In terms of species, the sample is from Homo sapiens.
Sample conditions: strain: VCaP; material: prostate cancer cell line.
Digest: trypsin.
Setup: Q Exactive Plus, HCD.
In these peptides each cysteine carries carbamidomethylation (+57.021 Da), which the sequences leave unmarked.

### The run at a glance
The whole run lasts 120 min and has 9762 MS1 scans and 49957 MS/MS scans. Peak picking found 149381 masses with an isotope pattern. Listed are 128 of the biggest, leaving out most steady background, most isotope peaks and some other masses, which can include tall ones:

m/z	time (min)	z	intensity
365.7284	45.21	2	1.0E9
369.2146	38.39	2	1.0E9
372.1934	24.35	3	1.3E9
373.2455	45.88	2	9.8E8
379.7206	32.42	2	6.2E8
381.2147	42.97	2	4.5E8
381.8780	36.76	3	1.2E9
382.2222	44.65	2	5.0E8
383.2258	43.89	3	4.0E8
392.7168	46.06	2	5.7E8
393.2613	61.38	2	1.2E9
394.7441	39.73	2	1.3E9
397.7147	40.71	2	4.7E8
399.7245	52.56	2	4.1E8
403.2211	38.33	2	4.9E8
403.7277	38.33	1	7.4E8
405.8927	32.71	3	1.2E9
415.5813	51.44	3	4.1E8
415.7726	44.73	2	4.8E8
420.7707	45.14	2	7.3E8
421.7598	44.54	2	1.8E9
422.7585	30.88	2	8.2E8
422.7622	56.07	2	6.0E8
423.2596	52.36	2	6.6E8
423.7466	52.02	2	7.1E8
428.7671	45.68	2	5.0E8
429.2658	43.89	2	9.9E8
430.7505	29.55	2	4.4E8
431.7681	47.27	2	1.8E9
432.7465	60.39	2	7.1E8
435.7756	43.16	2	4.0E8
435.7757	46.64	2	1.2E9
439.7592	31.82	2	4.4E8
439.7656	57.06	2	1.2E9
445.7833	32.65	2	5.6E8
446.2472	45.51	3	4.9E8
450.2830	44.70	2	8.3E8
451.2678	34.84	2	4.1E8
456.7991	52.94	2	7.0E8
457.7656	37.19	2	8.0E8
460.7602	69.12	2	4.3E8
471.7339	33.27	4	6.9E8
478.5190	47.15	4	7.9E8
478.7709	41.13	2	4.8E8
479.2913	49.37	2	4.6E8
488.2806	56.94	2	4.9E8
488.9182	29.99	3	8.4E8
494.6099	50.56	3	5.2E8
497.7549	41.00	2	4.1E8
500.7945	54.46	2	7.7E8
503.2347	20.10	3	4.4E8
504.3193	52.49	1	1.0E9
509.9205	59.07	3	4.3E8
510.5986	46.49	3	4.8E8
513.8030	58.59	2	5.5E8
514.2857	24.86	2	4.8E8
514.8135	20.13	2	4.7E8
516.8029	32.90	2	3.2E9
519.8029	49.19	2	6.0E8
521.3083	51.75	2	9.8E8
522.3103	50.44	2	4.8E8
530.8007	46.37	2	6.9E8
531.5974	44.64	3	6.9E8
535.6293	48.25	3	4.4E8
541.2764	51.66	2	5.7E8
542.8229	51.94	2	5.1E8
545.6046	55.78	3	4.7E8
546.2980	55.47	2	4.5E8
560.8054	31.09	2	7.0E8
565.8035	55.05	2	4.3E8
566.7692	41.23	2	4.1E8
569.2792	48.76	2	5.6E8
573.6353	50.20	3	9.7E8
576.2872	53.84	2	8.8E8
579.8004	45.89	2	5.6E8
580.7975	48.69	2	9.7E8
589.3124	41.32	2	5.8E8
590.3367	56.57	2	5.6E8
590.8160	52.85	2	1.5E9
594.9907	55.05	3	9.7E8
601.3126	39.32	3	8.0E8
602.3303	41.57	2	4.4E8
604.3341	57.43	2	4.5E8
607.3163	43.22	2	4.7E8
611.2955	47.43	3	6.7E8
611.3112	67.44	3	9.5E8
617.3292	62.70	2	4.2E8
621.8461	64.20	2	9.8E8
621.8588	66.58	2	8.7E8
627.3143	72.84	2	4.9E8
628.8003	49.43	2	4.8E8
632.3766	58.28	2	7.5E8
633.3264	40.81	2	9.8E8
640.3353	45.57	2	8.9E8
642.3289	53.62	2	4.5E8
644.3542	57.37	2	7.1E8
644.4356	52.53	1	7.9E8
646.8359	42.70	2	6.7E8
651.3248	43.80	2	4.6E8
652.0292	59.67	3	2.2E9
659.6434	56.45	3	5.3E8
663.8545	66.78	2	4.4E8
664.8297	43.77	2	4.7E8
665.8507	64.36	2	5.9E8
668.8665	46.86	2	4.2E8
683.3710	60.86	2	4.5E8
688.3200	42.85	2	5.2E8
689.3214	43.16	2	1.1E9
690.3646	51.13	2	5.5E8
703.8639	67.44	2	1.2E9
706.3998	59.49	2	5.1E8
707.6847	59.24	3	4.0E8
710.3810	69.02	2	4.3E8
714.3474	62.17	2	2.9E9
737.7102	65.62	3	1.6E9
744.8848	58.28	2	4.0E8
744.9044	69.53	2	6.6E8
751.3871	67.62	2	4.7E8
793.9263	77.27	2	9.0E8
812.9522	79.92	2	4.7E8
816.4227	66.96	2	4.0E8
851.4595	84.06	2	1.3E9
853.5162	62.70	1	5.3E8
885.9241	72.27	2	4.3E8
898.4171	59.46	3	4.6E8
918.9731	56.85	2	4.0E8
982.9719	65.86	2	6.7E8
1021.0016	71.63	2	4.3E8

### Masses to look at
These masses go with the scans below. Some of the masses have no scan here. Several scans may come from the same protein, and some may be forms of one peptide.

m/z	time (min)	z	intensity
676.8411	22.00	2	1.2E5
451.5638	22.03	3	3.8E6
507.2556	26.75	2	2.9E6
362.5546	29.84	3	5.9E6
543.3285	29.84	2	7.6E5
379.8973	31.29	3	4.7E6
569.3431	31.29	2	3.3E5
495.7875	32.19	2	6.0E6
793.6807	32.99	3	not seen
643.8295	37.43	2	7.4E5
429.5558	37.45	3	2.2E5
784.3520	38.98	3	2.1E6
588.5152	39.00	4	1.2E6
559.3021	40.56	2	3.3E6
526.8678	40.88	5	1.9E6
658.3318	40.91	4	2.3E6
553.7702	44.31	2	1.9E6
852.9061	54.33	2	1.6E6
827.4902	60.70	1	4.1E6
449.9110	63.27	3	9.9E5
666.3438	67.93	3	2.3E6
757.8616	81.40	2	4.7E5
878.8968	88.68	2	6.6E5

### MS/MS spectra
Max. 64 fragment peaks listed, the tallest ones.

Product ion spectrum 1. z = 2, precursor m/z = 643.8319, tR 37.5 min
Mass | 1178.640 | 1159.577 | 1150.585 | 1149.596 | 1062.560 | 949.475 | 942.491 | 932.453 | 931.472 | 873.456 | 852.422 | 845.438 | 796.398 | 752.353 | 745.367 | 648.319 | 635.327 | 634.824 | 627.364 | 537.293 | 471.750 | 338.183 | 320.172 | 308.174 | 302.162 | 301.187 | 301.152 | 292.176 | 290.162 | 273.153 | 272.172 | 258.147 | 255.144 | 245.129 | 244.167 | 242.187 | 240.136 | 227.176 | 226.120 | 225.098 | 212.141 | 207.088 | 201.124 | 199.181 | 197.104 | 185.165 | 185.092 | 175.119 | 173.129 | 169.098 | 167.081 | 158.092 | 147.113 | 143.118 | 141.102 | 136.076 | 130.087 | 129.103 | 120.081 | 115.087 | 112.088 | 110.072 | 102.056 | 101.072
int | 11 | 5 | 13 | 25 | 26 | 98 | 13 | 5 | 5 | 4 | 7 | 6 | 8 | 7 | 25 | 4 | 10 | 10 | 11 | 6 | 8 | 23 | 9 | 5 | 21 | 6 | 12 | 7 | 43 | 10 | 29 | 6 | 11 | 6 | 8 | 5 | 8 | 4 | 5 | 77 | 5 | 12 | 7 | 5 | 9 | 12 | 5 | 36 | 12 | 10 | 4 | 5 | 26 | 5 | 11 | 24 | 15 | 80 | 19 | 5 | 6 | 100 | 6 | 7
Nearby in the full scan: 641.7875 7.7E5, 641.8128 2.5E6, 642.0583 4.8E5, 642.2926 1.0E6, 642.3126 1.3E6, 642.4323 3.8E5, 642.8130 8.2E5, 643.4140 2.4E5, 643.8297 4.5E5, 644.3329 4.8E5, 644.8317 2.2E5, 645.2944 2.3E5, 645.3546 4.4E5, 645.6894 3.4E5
Best hit: HSLPSTFASSPR - 99%
Annotation:
175.12  y1 +R
272.17  y2 +P
852.42  y8
949.48  y9 +P
1062.56  y10 +L
1149.60  y11 +S
225.10  b2 +HS
338.18  b3 +L
158.09  y1-NH3
255.14  y2-NH3
931.47  y9-H2O
932.45  y9-NH3
207.09  b2-H2O
320.17  b3-H2O
197.10  a2
634.82  precursor-H2O 2+
167.08  PS-H2O internal
173.13  SL-CO internal
185.09  PS internal
201.12  SL internal
110.07  H immonium
112.09  R-NH3 immonium
120.08  F immonium
635.33  precursor-H2O 2+ isotope

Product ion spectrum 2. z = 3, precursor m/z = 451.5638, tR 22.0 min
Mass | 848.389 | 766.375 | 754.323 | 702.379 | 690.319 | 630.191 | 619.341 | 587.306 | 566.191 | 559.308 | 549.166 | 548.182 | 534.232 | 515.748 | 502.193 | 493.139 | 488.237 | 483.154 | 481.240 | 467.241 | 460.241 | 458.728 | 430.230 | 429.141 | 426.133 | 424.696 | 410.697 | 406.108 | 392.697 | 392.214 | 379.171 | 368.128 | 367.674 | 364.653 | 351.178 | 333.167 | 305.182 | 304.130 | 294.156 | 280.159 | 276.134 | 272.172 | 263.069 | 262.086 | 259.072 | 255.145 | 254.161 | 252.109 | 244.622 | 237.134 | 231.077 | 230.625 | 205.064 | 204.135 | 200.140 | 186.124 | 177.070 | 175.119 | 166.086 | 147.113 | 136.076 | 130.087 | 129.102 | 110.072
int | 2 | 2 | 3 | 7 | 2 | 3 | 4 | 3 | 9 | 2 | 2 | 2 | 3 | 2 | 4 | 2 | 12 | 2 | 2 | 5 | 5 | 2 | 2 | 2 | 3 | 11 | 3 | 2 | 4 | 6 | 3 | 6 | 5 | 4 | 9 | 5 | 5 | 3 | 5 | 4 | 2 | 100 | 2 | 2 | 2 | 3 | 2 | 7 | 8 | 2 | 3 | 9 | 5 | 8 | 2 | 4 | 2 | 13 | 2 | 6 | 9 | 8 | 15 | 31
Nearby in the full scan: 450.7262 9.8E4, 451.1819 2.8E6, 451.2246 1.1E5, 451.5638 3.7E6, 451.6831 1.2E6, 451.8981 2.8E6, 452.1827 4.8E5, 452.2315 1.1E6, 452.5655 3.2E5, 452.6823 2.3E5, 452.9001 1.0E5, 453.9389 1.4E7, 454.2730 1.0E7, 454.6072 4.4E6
Best hit: HNVHVM[+15.9949]NISTGK - 99%
Annotation:
147.11  y1 +K
204.14  y2 +G
305.18  y3 +T
392.21  y4 +S
619.34  y6 +NI
766.38  y7 +M[+15.9949]
252.11  b2 +HN
351.18  b3 +V
488.24  b4 +H
244.62  b4 2+
587.31  b5 +V
294.16  b5 2+
367.67  b6 2+ +M[+15.9949]
848.39  b7 +N
424.70  b7 2+
481.24  b8 2+ +I
129.10  y1-H2O
130.09  y1-NH3
186.12  y2-H2O
702.38  y7-CH4SO
333.17  b3-H2O
515.75  b9-H2O 2+
460.24  a4
559.31  a5
430.23  precursor-CH4SO 3+
110.07  H immonium
Looks chimeric with: M[+15.9949]GYM[+15.9949]DPR [z=2] - y1 175.12, b2 205.06, y2 272.17, b3 368.13, y4 534.23, b5 630.19, y6 754.32

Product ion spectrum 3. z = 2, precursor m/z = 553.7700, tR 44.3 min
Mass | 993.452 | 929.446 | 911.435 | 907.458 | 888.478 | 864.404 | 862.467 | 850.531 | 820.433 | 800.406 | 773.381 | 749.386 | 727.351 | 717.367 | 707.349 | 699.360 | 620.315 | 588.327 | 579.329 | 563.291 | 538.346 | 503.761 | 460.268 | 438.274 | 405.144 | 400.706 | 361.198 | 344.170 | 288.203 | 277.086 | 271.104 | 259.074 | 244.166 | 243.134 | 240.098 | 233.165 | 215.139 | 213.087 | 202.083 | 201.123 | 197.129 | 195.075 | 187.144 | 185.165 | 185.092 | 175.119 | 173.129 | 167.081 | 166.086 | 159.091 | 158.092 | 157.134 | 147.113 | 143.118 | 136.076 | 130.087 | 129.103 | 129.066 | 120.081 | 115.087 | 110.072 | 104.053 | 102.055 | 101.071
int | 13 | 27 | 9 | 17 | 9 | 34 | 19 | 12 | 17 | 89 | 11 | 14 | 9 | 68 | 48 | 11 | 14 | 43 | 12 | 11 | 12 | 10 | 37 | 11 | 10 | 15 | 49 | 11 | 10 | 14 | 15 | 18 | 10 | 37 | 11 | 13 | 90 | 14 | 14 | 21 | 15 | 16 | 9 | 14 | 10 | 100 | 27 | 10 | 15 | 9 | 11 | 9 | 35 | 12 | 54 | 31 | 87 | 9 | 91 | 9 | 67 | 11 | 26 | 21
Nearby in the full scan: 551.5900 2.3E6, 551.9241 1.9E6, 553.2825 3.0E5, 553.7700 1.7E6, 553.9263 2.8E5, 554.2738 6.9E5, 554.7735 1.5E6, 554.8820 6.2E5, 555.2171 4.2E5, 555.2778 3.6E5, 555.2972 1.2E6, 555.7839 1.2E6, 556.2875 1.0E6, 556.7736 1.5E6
Best hit: LEM[+15.9949]EQVWR - 99%
Annotation:
175.12  y1 +R
361.20  y2 +W
460.27  y3 +V
588.33  y4 +Q
717.37  y5 +E
864.40  y6 +M[+15.9949]
993.45  y7 +E
243.13  b2 +LE
158.09  y1-NH3
344.17  y2-NH3
699.36  y5-H2O
800.41  y6-CH4SO
929.45  y7-CH4SO
215.14  a2
405.14  M[+15.9949]EQ internal
101.07  Q immonium
102.06  E immonium
104.05  M immonium
159.09  W immonium

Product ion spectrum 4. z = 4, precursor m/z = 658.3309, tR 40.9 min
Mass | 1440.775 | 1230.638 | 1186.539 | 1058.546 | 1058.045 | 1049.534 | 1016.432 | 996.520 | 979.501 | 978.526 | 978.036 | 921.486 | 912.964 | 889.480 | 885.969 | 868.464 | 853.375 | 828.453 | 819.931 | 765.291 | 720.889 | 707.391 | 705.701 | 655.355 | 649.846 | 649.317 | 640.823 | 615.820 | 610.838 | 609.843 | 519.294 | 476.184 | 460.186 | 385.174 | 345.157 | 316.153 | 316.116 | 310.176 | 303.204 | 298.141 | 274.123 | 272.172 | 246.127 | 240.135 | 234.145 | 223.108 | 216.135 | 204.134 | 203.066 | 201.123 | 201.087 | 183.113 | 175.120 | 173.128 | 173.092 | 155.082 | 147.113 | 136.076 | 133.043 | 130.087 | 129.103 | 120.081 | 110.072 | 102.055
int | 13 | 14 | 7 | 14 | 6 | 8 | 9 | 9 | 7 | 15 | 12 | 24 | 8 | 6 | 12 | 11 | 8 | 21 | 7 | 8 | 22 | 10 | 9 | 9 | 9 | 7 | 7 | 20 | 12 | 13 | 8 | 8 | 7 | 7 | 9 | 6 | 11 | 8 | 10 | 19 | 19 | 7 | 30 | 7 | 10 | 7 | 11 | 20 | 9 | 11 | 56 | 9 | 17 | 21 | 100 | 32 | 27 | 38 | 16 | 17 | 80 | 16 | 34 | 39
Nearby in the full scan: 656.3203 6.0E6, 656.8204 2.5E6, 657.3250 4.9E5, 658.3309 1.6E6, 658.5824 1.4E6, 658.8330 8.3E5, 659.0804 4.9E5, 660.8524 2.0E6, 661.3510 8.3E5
Best hit: AEDSICLADSKPLPHQNVTNHVGK - 99%
Annotation:
147.11  y1 +K
204.13  y2 +G
303.20  y3 +V
655.36  y6 +TNH
868.46  y8 +NV
996.52  y9 +Q
1230.64  y11 +PH
615.82  y11 2+
1440.78  y13 +PL
720.89  y13 2+
828.45  y15 2+ +SK
885.97  y16 2+ +D
921.49  y17 2+ +A
978.04  y18 2+ +L
1058.05  y19 2+ +C
705.70  y19 3+
201.09  b2 +AE
316.12  b3 +D
129.10  y1-H2O
130.09  y1-NH3
978.53  y9-H2O
979.50  y9-NH3
819.93  y15-NH3 2+
912.96  y17-NH3 2+
1049.53  y19-NH3 2+
173.09  a2
173.13  SI-CO internal
183.11  SI-H2O internal
201.12  SI internal
203.07  DS internal
216.14  SK internal
246.13  IC-CO internal
274.12  IC internal
298.14  DSI-H2O internal
316.15  DSI internal
345.16  CLA internal
460.19  CLAD internal
476.18  DSIC internal
102.06  E immonium
110.07  H immonium
133.04  C(cam) immonium
1058.55  y19 2+ isotope

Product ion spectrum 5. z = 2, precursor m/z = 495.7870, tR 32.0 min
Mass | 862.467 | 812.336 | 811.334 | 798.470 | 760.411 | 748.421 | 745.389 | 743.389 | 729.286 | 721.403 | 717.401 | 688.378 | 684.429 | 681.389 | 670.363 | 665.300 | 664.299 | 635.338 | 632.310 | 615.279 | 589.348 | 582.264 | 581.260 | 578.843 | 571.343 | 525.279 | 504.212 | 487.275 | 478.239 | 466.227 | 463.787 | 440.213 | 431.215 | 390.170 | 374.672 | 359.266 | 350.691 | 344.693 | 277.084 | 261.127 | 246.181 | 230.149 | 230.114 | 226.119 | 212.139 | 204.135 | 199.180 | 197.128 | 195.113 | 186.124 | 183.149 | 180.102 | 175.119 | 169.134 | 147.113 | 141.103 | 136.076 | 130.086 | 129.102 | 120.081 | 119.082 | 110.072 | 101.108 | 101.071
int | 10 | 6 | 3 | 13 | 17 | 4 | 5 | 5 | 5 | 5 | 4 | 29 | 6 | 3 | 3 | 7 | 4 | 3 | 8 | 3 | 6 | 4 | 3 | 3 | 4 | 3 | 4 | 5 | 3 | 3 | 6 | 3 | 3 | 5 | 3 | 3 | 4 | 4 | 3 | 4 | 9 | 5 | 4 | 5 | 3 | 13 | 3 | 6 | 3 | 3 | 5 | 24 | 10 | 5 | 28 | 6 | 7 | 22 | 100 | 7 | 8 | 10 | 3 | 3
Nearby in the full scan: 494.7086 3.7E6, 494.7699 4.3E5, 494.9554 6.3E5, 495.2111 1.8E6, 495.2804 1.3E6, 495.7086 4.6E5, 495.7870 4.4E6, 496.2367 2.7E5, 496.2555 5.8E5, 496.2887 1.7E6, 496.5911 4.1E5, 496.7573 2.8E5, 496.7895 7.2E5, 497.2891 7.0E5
Best hit: KNLM[+15.9949]EIVK - 99%
Annotation:
147.11  y1 +K
246.18  y2 +V
359.27  y3 +I
635.34  y5 +M[+15.9949]E
748.42  y6 +L
862.47  y7 +N
632.31  b5
745.39  b6 +I
129.10  y1-H2O
130.09  y1-NH3
571.34  y5-CH4SO
684.43  y6-CH4SO
798.47  y7-CH4SO
226.12  b2-NH3
615.28  b5-NH3
681.39  b6-CH4SO
101.11  a1
463.79  precursor-CH4SO 2+
487.28  precursor-NH3 2+
390.17  LM[+15.9949]E internal
504.21  NLM[+15.9949]E internal

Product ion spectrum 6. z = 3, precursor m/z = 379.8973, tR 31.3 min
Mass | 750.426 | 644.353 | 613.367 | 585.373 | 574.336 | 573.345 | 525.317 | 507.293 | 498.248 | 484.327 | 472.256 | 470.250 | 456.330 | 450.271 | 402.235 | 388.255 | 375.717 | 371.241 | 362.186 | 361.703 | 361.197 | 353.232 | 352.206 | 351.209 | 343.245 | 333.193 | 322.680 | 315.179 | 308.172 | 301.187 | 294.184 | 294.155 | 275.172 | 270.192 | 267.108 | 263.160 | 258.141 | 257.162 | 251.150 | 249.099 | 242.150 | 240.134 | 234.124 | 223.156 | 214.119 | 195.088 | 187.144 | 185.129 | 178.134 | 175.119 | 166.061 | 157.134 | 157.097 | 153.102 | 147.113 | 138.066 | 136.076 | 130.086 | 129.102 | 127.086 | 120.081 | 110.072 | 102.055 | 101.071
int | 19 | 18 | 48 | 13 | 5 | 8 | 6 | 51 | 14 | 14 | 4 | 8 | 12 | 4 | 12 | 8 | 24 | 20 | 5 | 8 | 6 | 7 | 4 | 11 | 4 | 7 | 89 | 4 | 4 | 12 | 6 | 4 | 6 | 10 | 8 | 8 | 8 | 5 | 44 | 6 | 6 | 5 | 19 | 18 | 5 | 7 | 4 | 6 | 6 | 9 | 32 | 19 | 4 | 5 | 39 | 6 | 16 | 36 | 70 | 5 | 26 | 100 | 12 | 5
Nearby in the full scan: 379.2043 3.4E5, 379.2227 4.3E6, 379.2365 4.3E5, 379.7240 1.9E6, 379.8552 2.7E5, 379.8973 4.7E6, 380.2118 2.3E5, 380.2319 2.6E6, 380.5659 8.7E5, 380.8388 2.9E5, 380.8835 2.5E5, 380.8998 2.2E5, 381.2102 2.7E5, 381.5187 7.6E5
Best hit: RLTLEHIQK - 99%
Annotation:
147.11  y1 +K
275.17  y2 +Q
388.26  y3 +I
525.32  y4 +H
263.16  y4 2+
270.19  b2 +RL
371.24  b3 +T
484.33  b4 +L
613.37  b5 +E
750.43  b6 +H
375.72  b6 2+
129.10  y1-H2O
130.09  y1-NH3
257.16  y2-H2O
127.09  b2-NH3 2+
353.23  b3-H2O
343.25  a3
456.33  a4
585.37  a5
101.07  Q immonium
102.06  E immonium
110.07  H immonium

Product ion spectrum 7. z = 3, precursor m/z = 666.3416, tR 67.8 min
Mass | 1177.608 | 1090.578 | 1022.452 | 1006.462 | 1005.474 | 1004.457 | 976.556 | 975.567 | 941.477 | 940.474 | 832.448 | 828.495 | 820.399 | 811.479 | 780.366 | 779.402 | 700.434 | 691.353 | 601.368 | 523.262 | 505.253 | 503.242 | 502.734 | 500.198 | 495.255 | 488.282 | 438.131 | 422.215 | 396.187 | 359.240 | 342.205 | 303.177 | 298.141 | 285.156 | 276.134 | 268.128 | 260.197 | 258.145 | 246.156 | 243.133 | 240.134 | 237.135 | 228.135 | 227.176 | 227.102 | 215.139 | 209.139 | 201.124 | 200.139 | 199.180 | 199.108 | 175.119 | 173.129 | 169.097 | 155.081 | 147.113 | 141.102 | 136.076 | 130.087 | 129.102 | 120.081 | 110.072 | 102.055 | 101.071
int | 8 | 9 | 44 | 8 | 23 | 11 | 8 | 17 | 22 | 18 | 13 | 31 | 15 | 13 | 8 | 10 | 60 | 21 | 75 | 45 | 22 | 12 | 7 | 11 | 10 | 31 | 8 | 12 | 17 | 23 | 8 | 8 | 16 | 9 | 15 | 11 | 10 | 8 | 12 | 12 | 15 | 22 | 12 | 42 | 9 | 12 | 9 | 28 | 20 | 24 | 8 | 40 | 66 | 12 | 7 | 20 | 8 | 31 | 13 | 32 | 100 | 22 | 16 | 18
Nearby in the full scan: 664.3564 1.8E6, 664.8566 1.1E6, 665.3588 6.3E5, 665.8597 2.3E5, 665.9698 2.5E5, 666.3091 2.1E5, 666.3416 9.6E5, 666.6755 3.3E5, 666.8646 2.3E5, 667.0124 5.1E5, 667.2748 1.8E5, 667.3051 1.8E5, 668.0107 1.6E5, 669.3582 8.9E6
Best hit: HVGQTPAESDFQVLEIAR - 99%
Annotation:
175.12  y1 +R
246.16  y2 +A
359.24  y3 +I
488.28  y4 +E
601.37  y5 +L
700.43  y6 +V
828.50  y7 +Q
975.57  y8 +F
1090.58  y9 +D
237.14  b2 +HV
422.22  b4 +GQ
523.26  b5 +T
691.35  b7 +PA
820.40  b8 +E
1022.45  b10 +SD
342.21  y6-NH3 2+
779.40  y14-H2O 2+
505.25  b5-H2O
209.14  a2
141.10  PA-CO internal
169.10  PA internal
199.11  TP internal
200.14  QV-CO internal
215.14  LE-CO internal
228.14  QV internal
243.13  LE internal
276.13  FQ internal
285.16  VGQ internal
298.14  PAE internal
500.20  PAESD internal
101.07  Q immonium
102.06  E immonium
110.07  H immonium
120.08  F immonium

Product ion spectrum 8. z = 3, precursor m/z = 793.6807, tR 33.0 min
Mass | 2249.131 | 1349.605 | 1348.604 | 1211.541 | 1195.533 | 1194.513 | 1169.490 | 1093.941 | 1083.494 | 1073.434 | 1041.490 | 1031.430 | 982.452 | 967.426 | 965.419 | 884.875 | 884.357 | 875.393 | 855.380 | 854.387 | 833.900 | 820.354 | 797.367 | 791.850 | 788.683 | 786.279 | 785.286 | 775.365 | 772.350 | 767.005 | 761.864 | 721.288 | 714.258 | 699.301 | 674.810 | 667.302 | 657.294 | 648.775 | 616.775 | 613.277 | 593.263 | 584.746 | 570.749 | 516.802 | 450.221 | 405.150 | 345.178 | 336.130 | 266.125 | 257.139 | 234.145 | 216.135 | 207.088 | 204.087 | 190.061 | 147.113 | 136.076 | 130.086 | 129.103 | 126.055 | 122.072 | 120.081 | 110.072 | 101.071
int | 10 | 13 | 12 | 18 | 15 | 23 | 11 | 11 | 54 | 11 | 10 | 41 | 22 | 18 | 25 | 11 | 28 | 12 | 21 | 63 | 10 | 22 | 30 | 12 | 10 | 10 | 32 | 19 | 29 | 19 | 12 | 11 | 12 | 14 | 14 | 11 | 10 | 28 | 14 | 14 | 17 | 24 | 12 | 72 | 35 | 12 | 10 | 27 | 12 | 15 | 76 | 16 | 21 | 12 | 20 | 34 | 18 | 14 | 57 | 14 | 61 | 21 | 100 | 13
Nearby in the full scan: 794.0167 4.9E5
Best hit: HGES[+27.9949]GSMAVFHQTQGPSYSESK - 25% or HGESGS[+27.9949]MAVFHQTQGPSYSESK - 25% or [+27.9949]-HGESGSMAVFHQTQGPSYSESK - 15% or another sequence or form - 35%
The site of the modification is ambiguous.
Annotation for the leading candidate:
147.11  y1 +K
234.15  y2 +S
450.22  y4 +SE
613.28  y5 +Y
797.37  y7 +PS
854.39  y8 +G
982.45  y9 +Q
1083.49  y10 +T
1211.54  y11 +Q
1348.60  y12 +H
674.81  y12 2+
714.26  b7
785.29  b8 +A
884.36  b9 +V
1031.43  b10 +F
584.75  b11 2+ +H
648.78  b12 2+ +Q
699.30  b13 2+ +T
791.85  b15 2+ +QG
965.42  b18 2+ +PSY
1073.43  b20 2+ +SE
129.10  y1-H2O
130.09  y1-NH3
216.14  y2-H2O
345.18  y3-H2O
1194.51  y11-NH3
266.13  HQ internal
101.07  Q immonium
110.07  H immonium
120.08  F immonium
136.08  Y immonium
1349.61  y12 isotope

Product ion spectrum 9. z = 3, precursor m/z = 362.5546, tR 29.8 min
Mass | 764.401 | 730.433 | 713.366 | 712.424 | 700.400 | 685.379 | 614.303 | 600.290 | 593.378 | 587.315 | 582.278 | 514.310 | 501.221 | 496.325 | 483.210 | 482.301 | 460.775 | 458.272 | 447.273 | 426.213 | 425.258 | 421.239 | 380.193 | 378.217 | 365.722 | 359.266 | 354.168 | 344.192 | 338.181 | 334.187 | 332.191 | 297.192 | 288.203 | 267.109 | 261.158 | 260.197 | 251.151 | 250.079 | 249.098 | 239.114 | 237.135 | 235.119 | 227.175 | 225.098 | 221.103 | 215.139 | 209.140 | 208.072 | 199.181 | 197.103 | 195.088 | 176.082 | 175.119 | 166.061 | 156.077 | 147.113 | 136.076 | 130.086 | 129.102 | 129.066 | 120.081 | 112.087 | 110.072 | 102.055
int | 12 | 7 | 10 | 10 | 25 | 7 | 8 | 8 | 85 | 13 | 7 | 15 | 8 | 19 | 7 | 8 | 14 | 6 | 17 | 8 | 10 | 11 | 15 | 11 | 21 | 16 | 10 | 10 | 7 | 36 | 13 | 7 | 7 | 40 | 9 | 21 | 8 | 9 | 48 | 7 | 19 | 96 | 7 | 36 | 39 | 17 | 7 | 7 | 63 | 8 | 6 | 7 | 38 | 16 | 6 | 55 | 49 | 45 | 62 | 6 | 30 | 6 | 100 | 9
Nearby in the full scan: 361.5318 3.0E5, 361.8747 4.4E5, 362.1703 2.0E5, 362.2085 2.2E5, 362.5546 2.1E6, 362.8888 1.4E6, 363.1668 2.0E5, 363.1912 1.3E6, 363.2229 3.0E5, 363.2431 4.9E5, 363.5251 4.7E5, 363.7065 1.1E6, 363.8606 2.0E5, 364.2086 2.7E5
Best hit: LIEHPHVLK - 99%
Annotation:
147.11  y1 +K
260.20  y2 +L
359.27  y3 +V
496.33  y4 +H
593.38  y5 +P
297.19  y5 2+
730.43  y6 +H
365.72  y6 2+
227.18  b2 +LI
129.10  y1-H2O
130.09  y1-NH3
421.24  y7-H2O 2+
199.18  a2
334.19  PHV internal
380.19  IEH internal
447.27  PHVL internal
501.22  EHPH internal
102.06  E immonium
110.07  H immonium

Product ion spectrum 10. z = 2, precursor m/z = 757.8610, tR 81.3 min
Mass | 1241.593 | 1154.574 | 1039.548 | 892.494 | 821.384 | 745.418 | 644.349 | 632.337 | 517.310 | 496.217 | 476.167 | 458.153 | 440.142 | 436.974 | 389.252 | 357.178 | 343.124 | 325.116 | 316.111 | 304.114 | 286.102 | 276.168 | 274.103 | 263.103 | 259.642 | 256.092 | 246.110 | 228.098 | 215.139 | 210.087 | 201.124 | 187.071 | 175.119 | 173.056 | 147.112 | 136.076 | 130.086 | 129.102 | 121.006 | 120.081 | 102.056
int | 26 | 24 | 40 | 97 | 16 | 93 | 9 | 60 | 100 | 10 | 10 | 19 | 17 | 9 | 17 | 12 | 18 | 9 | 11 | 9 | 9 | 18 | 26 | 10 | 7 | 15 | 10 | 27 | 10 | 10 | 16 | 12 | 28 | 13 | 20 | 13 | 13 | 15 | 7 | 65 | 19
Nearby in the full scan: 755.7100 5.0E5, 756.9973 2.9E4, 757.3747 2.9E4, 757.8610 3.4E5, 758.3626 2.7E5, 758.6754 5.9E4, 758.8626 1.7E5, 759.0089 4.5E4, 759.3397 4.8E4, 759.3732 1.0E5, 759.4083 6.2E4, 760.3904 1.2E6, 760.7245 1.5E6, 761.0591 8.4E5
Best hit: DGTSDFFLDGALTR - 99%
Annotation:
175.12  y1 +R
276.17  y2 +T
389.25  y3 +L
517.31  y5 +GA
632.34  y6 +D
745.42  y7 +L
892.49  y8 +F
1039.55  y9 +F
1154.57  y10 +D
173.06  b2 +DG
274.10  b3 +T
476.17  b5 +SD
256.09  b3-H2O
343.12  b4-H2O
458.15  b5-H2O
246.11  a3
215.14  LT internal
263.10  DF internal
286.10  TSD-H2O internal
304.11  TSD internal
357.18  LDGA internal
120.08  F immonium

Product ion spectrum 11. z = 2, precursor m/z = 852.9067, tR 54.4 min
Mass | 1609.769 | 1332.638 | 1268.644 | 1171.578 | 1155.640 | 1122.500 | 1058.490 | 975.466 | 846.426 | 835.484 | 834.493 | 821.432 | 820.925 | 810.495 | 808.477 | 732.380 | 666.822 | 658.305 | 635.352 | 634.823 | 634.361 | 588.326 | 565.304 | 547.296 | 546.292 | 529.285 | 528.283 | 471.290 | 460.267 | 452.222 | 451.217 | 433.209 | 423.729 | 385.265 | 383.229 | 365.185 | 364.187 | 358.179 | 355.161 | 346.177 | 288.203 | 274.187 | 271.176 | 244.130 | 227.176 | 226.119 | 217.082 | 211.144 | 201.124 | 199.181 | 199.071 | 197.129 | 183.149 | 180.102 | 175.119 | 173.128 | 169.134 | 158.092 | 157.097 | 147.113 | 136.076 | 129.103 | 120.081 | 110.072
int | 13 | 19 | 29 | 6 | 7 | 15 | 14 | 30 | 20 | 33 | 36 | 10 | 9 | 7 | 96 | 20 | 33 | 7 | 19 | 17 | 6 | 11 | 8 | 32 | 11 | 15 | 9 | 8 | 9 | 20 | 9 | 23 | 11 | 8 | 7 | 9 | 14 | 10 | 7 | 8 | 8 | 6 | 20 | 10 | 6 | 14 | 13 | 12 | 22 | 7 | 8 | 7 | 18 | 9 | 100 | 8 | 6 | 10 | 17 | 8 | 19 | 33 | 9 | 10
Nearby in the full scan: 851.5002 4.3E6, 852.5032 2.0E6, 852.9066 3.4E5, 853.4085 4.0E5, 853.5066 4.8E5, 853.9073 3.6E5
Best hit: GVSEPLM[+15.9949]ENGSGAWVR - 99%
Annotation:
175.12  y1 +R
274.19  y2 +V
460.27  y3 +W
588.33  y5 +GA
732.38  y7 +GS
846.43  y8 +N
975.47  y9 +E
1122.50  y10 +M[+15.9949]
1332.64  y12 +PL
666.82  y12 2+
157.10  b2 +GV
244.13  b3 +S
158.09  y1-NH3
1268.64  y12-CH4SO
634.82  y12-CH4SO 2+
658.31  y12-NH3 2+
226.12  b3-H2O
355.16  b4-H2O
565.30  b6-H2O
129.10  a2
358.18  PLM[+15.9949] internal

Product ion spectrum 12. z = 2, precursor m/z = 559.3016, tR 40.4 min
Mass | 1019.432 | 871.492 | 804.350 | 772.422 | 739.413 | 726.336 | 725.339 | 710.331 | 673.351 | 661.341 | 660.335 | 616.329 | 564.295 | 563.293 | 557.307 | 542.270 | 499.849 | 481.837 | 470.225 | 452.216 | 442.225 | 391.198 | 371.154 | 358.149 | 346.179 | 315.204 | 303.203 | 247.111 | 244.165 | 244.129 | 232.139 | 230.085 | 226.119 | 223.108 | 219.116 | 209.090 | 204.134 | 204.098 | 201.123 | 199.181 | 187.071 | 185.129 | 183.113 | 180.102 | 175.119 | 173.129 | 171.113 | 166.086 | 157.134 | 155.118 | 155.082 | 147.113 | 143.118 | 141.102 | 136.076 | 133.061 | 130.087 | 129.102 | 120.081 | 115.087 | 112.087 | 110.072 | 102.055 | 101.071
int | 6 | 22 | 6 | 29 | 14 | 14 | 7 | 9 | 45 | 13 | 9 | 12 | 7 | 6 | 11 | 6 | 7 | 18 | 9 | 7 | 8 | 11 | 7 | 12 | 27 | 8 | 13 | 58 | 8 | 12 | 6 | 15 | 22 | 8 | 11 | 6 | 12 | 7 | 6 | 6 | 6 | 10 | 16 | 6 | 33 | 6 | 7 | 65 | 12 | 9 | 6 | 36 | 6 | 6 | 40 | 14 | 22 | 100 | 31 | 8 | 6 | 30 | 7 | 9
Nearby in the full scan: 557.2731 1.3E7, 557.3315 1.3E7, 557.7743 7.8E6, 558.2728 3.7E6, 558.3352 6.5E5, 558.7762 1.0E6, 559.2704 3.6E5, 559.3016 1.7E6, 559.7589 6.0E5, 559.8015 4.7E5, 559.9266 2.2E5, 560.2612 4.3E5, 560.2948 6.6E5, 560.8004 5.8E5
Best hit: VM[+15.9949]VVGPTDVGK - 99%
Annotation:
147.11  y1 +K
204.13  y2 +G
303.20  y3 +V
616.33  y6 +PTD
673.35  y7 +G
772.42  y8 +V
871.49  y9 +V
247.11  b2 +VM[+15.9949]
346.18  b3 +V
129.10  y1-H2O
130.09  y1-NH3
183.11  b2-CH4SO
219.12  a2
371.15  GPTD internal
470.23  PTDVG internal

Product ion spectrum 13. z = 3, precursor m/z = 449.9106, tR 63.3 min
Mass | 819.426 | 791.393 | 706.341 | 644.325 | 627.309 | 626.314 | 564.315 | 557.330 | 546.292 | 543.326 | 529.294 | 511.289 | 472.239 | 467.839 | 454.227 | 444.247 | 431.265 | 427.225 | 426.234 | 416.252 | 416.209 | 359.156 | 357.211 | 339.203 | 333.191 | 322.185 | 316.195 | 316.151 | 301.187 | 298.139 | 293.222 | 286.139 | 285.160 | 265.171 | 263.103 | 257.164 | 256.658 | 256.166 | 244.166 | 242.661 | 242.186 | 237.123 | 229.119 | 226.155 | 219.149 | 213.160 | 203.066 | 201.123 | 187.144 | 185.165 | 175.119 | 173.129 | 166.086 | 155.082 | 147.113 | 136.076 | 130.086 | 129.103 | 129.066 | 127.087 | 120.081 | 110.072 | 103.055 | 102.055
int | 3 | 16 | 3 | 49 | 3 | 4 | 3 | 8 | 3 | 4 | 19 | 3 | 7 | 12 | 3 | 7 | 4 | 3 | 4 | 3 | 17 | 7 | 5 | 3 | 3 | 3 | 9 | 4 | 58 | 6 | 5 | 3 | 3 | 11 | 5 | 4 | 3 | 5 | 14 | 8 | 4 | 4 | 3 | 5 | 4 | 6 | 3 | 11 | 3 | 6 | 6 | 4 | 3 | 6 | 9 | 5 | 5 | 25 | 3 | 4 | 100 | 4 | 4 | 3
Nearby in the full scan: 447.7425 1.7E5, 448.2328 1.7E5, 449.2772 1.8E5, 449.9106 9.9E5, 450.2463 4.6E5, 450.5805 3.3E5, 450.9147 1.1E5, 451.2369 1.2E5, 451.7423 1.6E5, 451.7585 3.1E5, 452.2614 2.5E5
Best hit: LKDSLFDLDGPK - 99%
Annotation:
147.11  y1 +K
244.17  y2 +P
301.19  y3 +G
416.21  y4 +D
529.29  y5 +L
644.33  y6 +D
791.39  y7 +F
242.19  b2 +LK
357.21  b3 +D
444.25  b4 +S
557.33  b5 +L
819.43  b7 +FD
129.10  y1-H2O
130.09  y1-NH3
226.16  y2-H2O
511.29  y5-H2O
626.31  y6-H2O
339.20  b3-H2O
426.23  b4-H2O
416.25  a4
127.09  GP-CO internal
155.08  GP internal
173.13  SL-CO internal
201.12  SL internal
203.07  DS internal
229.12  DL internal
263.10  FD internal
286.14  LDG internal
298.14  DSL-H2O internal
316.15  DSL internal
120.08  F immonium

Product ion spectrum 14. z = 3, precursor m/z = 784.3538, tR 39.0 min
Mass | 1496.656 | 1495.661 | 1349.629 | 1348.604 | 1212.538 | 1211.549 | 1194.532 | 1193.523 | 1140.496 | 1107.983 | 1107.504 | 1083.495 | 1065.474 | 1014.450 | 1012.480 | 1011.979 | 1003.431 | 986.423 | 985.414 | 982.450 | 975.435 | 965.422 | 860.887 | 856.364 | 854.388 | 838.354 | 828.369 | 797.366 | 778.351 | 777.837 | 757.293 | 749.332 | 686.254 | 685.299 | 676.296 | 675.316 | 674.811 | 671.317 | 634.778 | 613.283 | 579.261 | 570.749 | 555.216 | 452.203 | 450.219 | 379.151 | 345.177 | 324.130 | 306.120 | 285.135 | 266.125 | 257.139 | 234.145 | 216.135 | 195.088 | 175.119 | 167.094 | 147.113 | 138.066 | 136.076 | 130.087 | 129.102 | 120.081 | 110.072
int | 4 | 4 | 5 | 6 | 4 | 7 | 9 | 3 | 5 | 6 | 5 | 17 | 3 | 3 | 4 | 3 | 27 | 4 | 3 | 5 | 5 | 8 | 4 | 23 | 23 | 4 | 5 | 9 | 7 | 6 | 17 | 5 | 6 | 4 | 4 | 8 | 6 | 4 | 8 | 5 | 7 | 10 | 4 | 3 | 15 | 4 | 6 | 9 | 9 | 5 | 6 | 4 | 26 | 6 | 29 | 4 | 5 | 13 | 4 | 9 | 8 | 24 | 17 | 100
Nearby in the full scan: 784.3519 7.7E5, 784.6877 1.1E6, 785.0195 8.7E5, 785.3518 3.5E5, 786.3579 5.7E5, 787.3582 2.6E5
Best hit: HGESGSMAVFHQTQGPSYSESK - 99%
Annotation:
147.11  y1 +K
234.15  y2 +S
450.22  y4 +SE
613.28  y5 +Y
797.37  y7 +PS
854.39  y8 +G
982.45  y9 +Q
1083.50  y10 +T
1211.55  y11 +Q
1348.60  y12 +H
674.81  y12 2+
1014.45  y19 2+
1107.50  y21 2+ +GE
195.09  b2 +HG
324.13  b3 +E
555.22  b6 +SGS
686.25  b7 +M
757.29  b8 +A
379.15  b8 2+
856.36  b9 +V
1003.43  b10 +F
1140.50  b11 +H
570.75  b11 2+
634.78  b12 2+ +Q
685.30  b13 2+ +T
749.33  b14 2+ +Q
777.84  b15 2+ +G
129.10  y1-H2O
130.09  y1-NH3
216.14  y2-H2O
345.18  y3-H2O
965.42  y9-NH3
1065.47  y10-H2O
1194.53  y11-NH3
306.12  b3-H2O
838.35  b9-H2O
985.41  b10-H2O
676.30  b13-H2O 2+
860.89  b17-H2O 2+
986.42  b19-NH3 2+
167.09  a2
828.37  a9
975.44  a10
778.35  precursor-H2O 3+
257.14  FH-CO internal
266.13  HQ internal
285.14  FH internal
110.07  H immonium
120.08  F immonium
136.08  Y immonium
675.32  y12 2+ isotope

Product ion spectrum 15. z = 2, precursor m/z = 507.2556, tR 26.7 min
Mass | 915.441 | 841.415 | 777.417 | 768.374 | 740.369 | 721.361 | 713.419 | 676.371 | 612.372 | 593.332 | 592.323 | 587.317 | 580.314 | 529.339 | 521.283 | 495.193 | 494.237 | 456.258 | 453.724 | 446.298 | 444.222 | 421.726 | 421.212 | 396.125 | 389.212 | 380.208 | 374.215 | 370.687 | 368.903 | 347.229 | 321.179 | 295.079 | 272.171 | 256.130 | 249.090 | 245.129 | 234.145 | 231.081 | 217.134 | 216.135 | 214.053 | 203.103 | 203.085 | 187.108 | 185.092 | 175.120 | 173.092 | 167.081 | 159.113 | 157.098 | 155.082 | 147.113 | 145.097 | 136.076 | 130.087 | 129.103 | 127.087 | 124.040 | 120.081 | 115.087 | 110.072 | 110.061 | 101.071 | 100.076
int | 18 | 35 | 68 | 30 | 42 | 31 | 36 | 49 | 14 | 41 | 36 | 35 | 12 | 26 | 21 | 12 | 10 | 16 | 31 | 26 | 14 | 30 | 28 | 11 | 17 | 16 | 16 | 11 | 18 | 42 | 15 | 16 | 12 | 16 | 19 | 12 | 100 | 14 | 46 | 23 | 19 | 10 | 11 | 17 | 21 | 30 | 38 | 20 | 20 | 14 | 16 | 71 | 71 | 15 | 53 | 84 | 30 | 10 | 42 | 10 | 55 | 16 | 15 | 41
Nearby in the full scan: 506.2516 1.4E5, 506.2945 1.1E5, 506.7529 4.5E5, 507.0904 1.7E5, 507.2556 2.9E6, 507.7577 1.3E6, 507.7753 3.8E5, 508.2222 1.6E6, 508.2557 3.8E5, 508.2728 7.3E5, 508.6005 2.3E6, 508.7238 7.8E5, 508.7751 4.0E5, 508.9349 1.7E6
Best hit: ATTM[+15.9949]M[+15.9949]VLSK - 99%
Annotation:
147.11  y1 +K
234.15  y2 +S
347.23  y3 +L
446.30  y4 +V
593.33  y5 +M[+15.9949]
740.37  y6 +M[+15.9949]
370.69  y6 2+
841.42  y7 +T
421.21  y7 2+
173.09  b2 +AT
129.10  y1-H2O
130.09  y1-NH3
216.14  y2-H2O
676.37  y6-CH4SO
777.42  y7-CH4SO
389.21  y7-CH4SO 2+
155.08  b2-H2O
256.13  b3-H2O
145.10  a2
396.13  TM[+15.9949]M[+15.9949] internal
495.19  TM[+15.9949]M[+15.9949]V internal

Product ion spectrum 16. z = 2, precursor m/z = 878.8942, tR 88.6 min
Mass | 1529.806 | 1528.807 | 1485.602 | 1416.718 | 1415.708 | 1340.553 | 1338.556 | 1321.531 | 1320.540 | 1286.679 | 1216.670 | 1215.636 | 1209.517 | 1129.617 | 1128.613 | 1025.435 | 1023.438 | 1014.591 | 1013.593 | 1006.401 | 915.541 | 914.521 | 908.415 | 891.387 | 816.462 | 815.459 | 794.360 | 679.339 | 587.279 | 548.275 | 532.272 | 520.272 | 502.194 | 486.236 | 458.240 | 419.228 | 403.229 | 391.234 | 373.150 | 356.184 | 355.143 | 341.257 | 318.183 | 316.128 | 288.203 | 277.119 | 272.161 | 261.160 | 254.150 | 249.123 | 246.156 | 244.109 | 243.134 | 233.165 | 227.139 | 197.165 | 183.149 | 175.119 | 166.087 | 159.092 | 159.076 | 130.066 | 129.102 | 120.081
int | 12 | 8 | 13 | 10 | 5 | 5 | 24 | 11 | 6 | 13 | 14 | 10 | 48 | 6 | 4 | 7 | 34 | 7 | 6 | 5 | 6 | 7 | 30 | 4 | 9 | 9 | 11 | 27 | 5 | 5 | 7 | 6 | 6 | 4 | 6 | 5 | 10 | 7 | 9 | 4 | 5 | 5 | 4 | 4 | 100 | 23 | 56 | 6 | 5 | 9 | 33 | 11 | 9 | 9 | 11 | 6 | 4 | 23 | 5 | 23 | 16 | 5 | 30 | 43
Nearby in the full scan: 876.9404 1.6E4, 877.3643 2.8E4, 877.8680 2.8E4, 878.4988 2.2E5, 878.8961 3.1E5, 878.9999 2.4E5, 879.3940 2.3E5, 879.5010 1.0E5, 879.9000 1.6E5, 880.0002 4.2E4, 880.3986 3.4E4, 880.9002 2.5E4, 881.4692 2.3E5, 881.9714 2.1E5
Best hit: TGLFEWDNDFEDIR - 99%
Annotation:
175.12  y1 +R
288.20  y2 +I
403.23  y3 +D
532.27  y4 +E
679.34  y5 +F
794.36  y6 +D
908.42  y7 +N
1023.44  y8 +D
1209.52  y9 +W
1338.56  y10 +E
159.08  b2 +TG
272.16  b3 +L
419.23  b4 +F
548.28  b5 +E
891.39  y7-NH3
1006.40  y8-NH3
1320.54  y10-H2O
1321.53  y10-NH3
254.15  b3-H2O
391.23  a4
233.17  LF-CO internal
249.12  FE-CO internal
261.16  LF internal
277.12  FE internal
316.13  EW internal
318.18  GLF internal
120.08  F immonium
159.09  W immonium

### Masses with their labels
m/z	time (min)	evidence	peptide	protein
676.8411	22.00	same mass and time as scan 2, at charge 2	HNVHVM[+15.9949]NISTGK	WDR13
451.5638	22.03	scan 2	HNVHVM[+15.9949]NISTGK	WDR13
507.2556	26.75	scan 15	ATTM[+15.9949]M[+15.9949]VLSK	NARS2
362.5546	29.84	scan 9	LIEHPHVLK	BRSK2 (or a close relative)
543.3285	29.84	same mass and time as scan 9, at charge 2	LIEHPHVLK	BRSK2 (or a close relative)
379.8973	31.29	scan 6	RLTLEHIQK	BRSK2
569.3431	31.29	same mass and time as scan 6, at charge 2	RLTLEHIQK	BRSK2
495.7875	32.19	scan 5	KNLM[+15.9949]EIVK	AP3D1
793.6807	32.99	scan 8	HGES[+27.9949]GSMAVFHQTQGPSYSESK (only a guess)	PVR, if the peptide is right
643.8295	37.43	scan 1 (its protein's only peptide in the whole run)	HSLPSTFASSPR	KDF1 (or a close relative) (rests on one peptide)
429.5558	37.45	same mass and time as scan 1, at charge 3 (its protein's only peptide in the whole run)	HSLPSTFASSPR	KDF1 (or a close relative) (rests on one peptide)
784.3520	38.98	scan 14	HGESGSMAVFHQTQGPSYSESK	PVR
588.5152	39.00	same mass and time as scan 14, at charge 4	HGESGSMAVFHQTQGPSYSESK	PVR
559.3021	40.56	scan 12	VM[+15.9949]VVGPTDVGK	CLP1
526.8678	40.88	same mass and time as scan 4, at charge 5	AEDSICLADSKPLPHQNVTNHVGK	WAPL
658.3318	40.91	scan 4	AEDSICLADSKPLPHQNVTNHVGK	WAPL
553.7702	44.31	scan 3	LEM[+15.9949]EQVWR	MAN2B1
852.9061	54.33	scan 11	GVSEPLM[+15.9949]ENGSGAWVR	MAN2B1
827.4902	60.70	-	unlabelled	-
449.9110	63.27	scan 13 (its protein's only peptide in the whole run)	LKDSLFDLDGPK	PHF23 (rests on one peptide)
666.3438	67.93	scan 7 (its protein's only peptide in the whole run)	HVGQTPAESDFQVLEIAR	FARP2 (rests on one peptide)
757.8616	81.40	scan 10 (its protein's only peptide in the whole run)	DGTSDFFLDGALTR	ZSWIM9 (rests on one peptide)
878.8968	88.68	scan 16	TGLFEWDNDFEDIR	WAPL

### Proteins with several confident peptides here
- Scans 3 and 11: 2 peptides of Lysosomal alpha-mannosidase (MAN2B1, O00754). These scans cover residues 233-240 and 824-839 of its 1011 residues.
- Scans 4 and 16: 2 peptides of Wings apart-like protein homolog (WAPL, Q7Z5K2). These scans cover residues 234-247 and 901-924 of its 1190 residues.
- Scans 6 and 9: 2 peptides of Serine/threonine-protein kinase BRSK2 (BRSK2, Q8IWQ3). These scans cover residues 72-80 and 258-266 of its 736 residues. 1 of the peptides could also come from a close relative.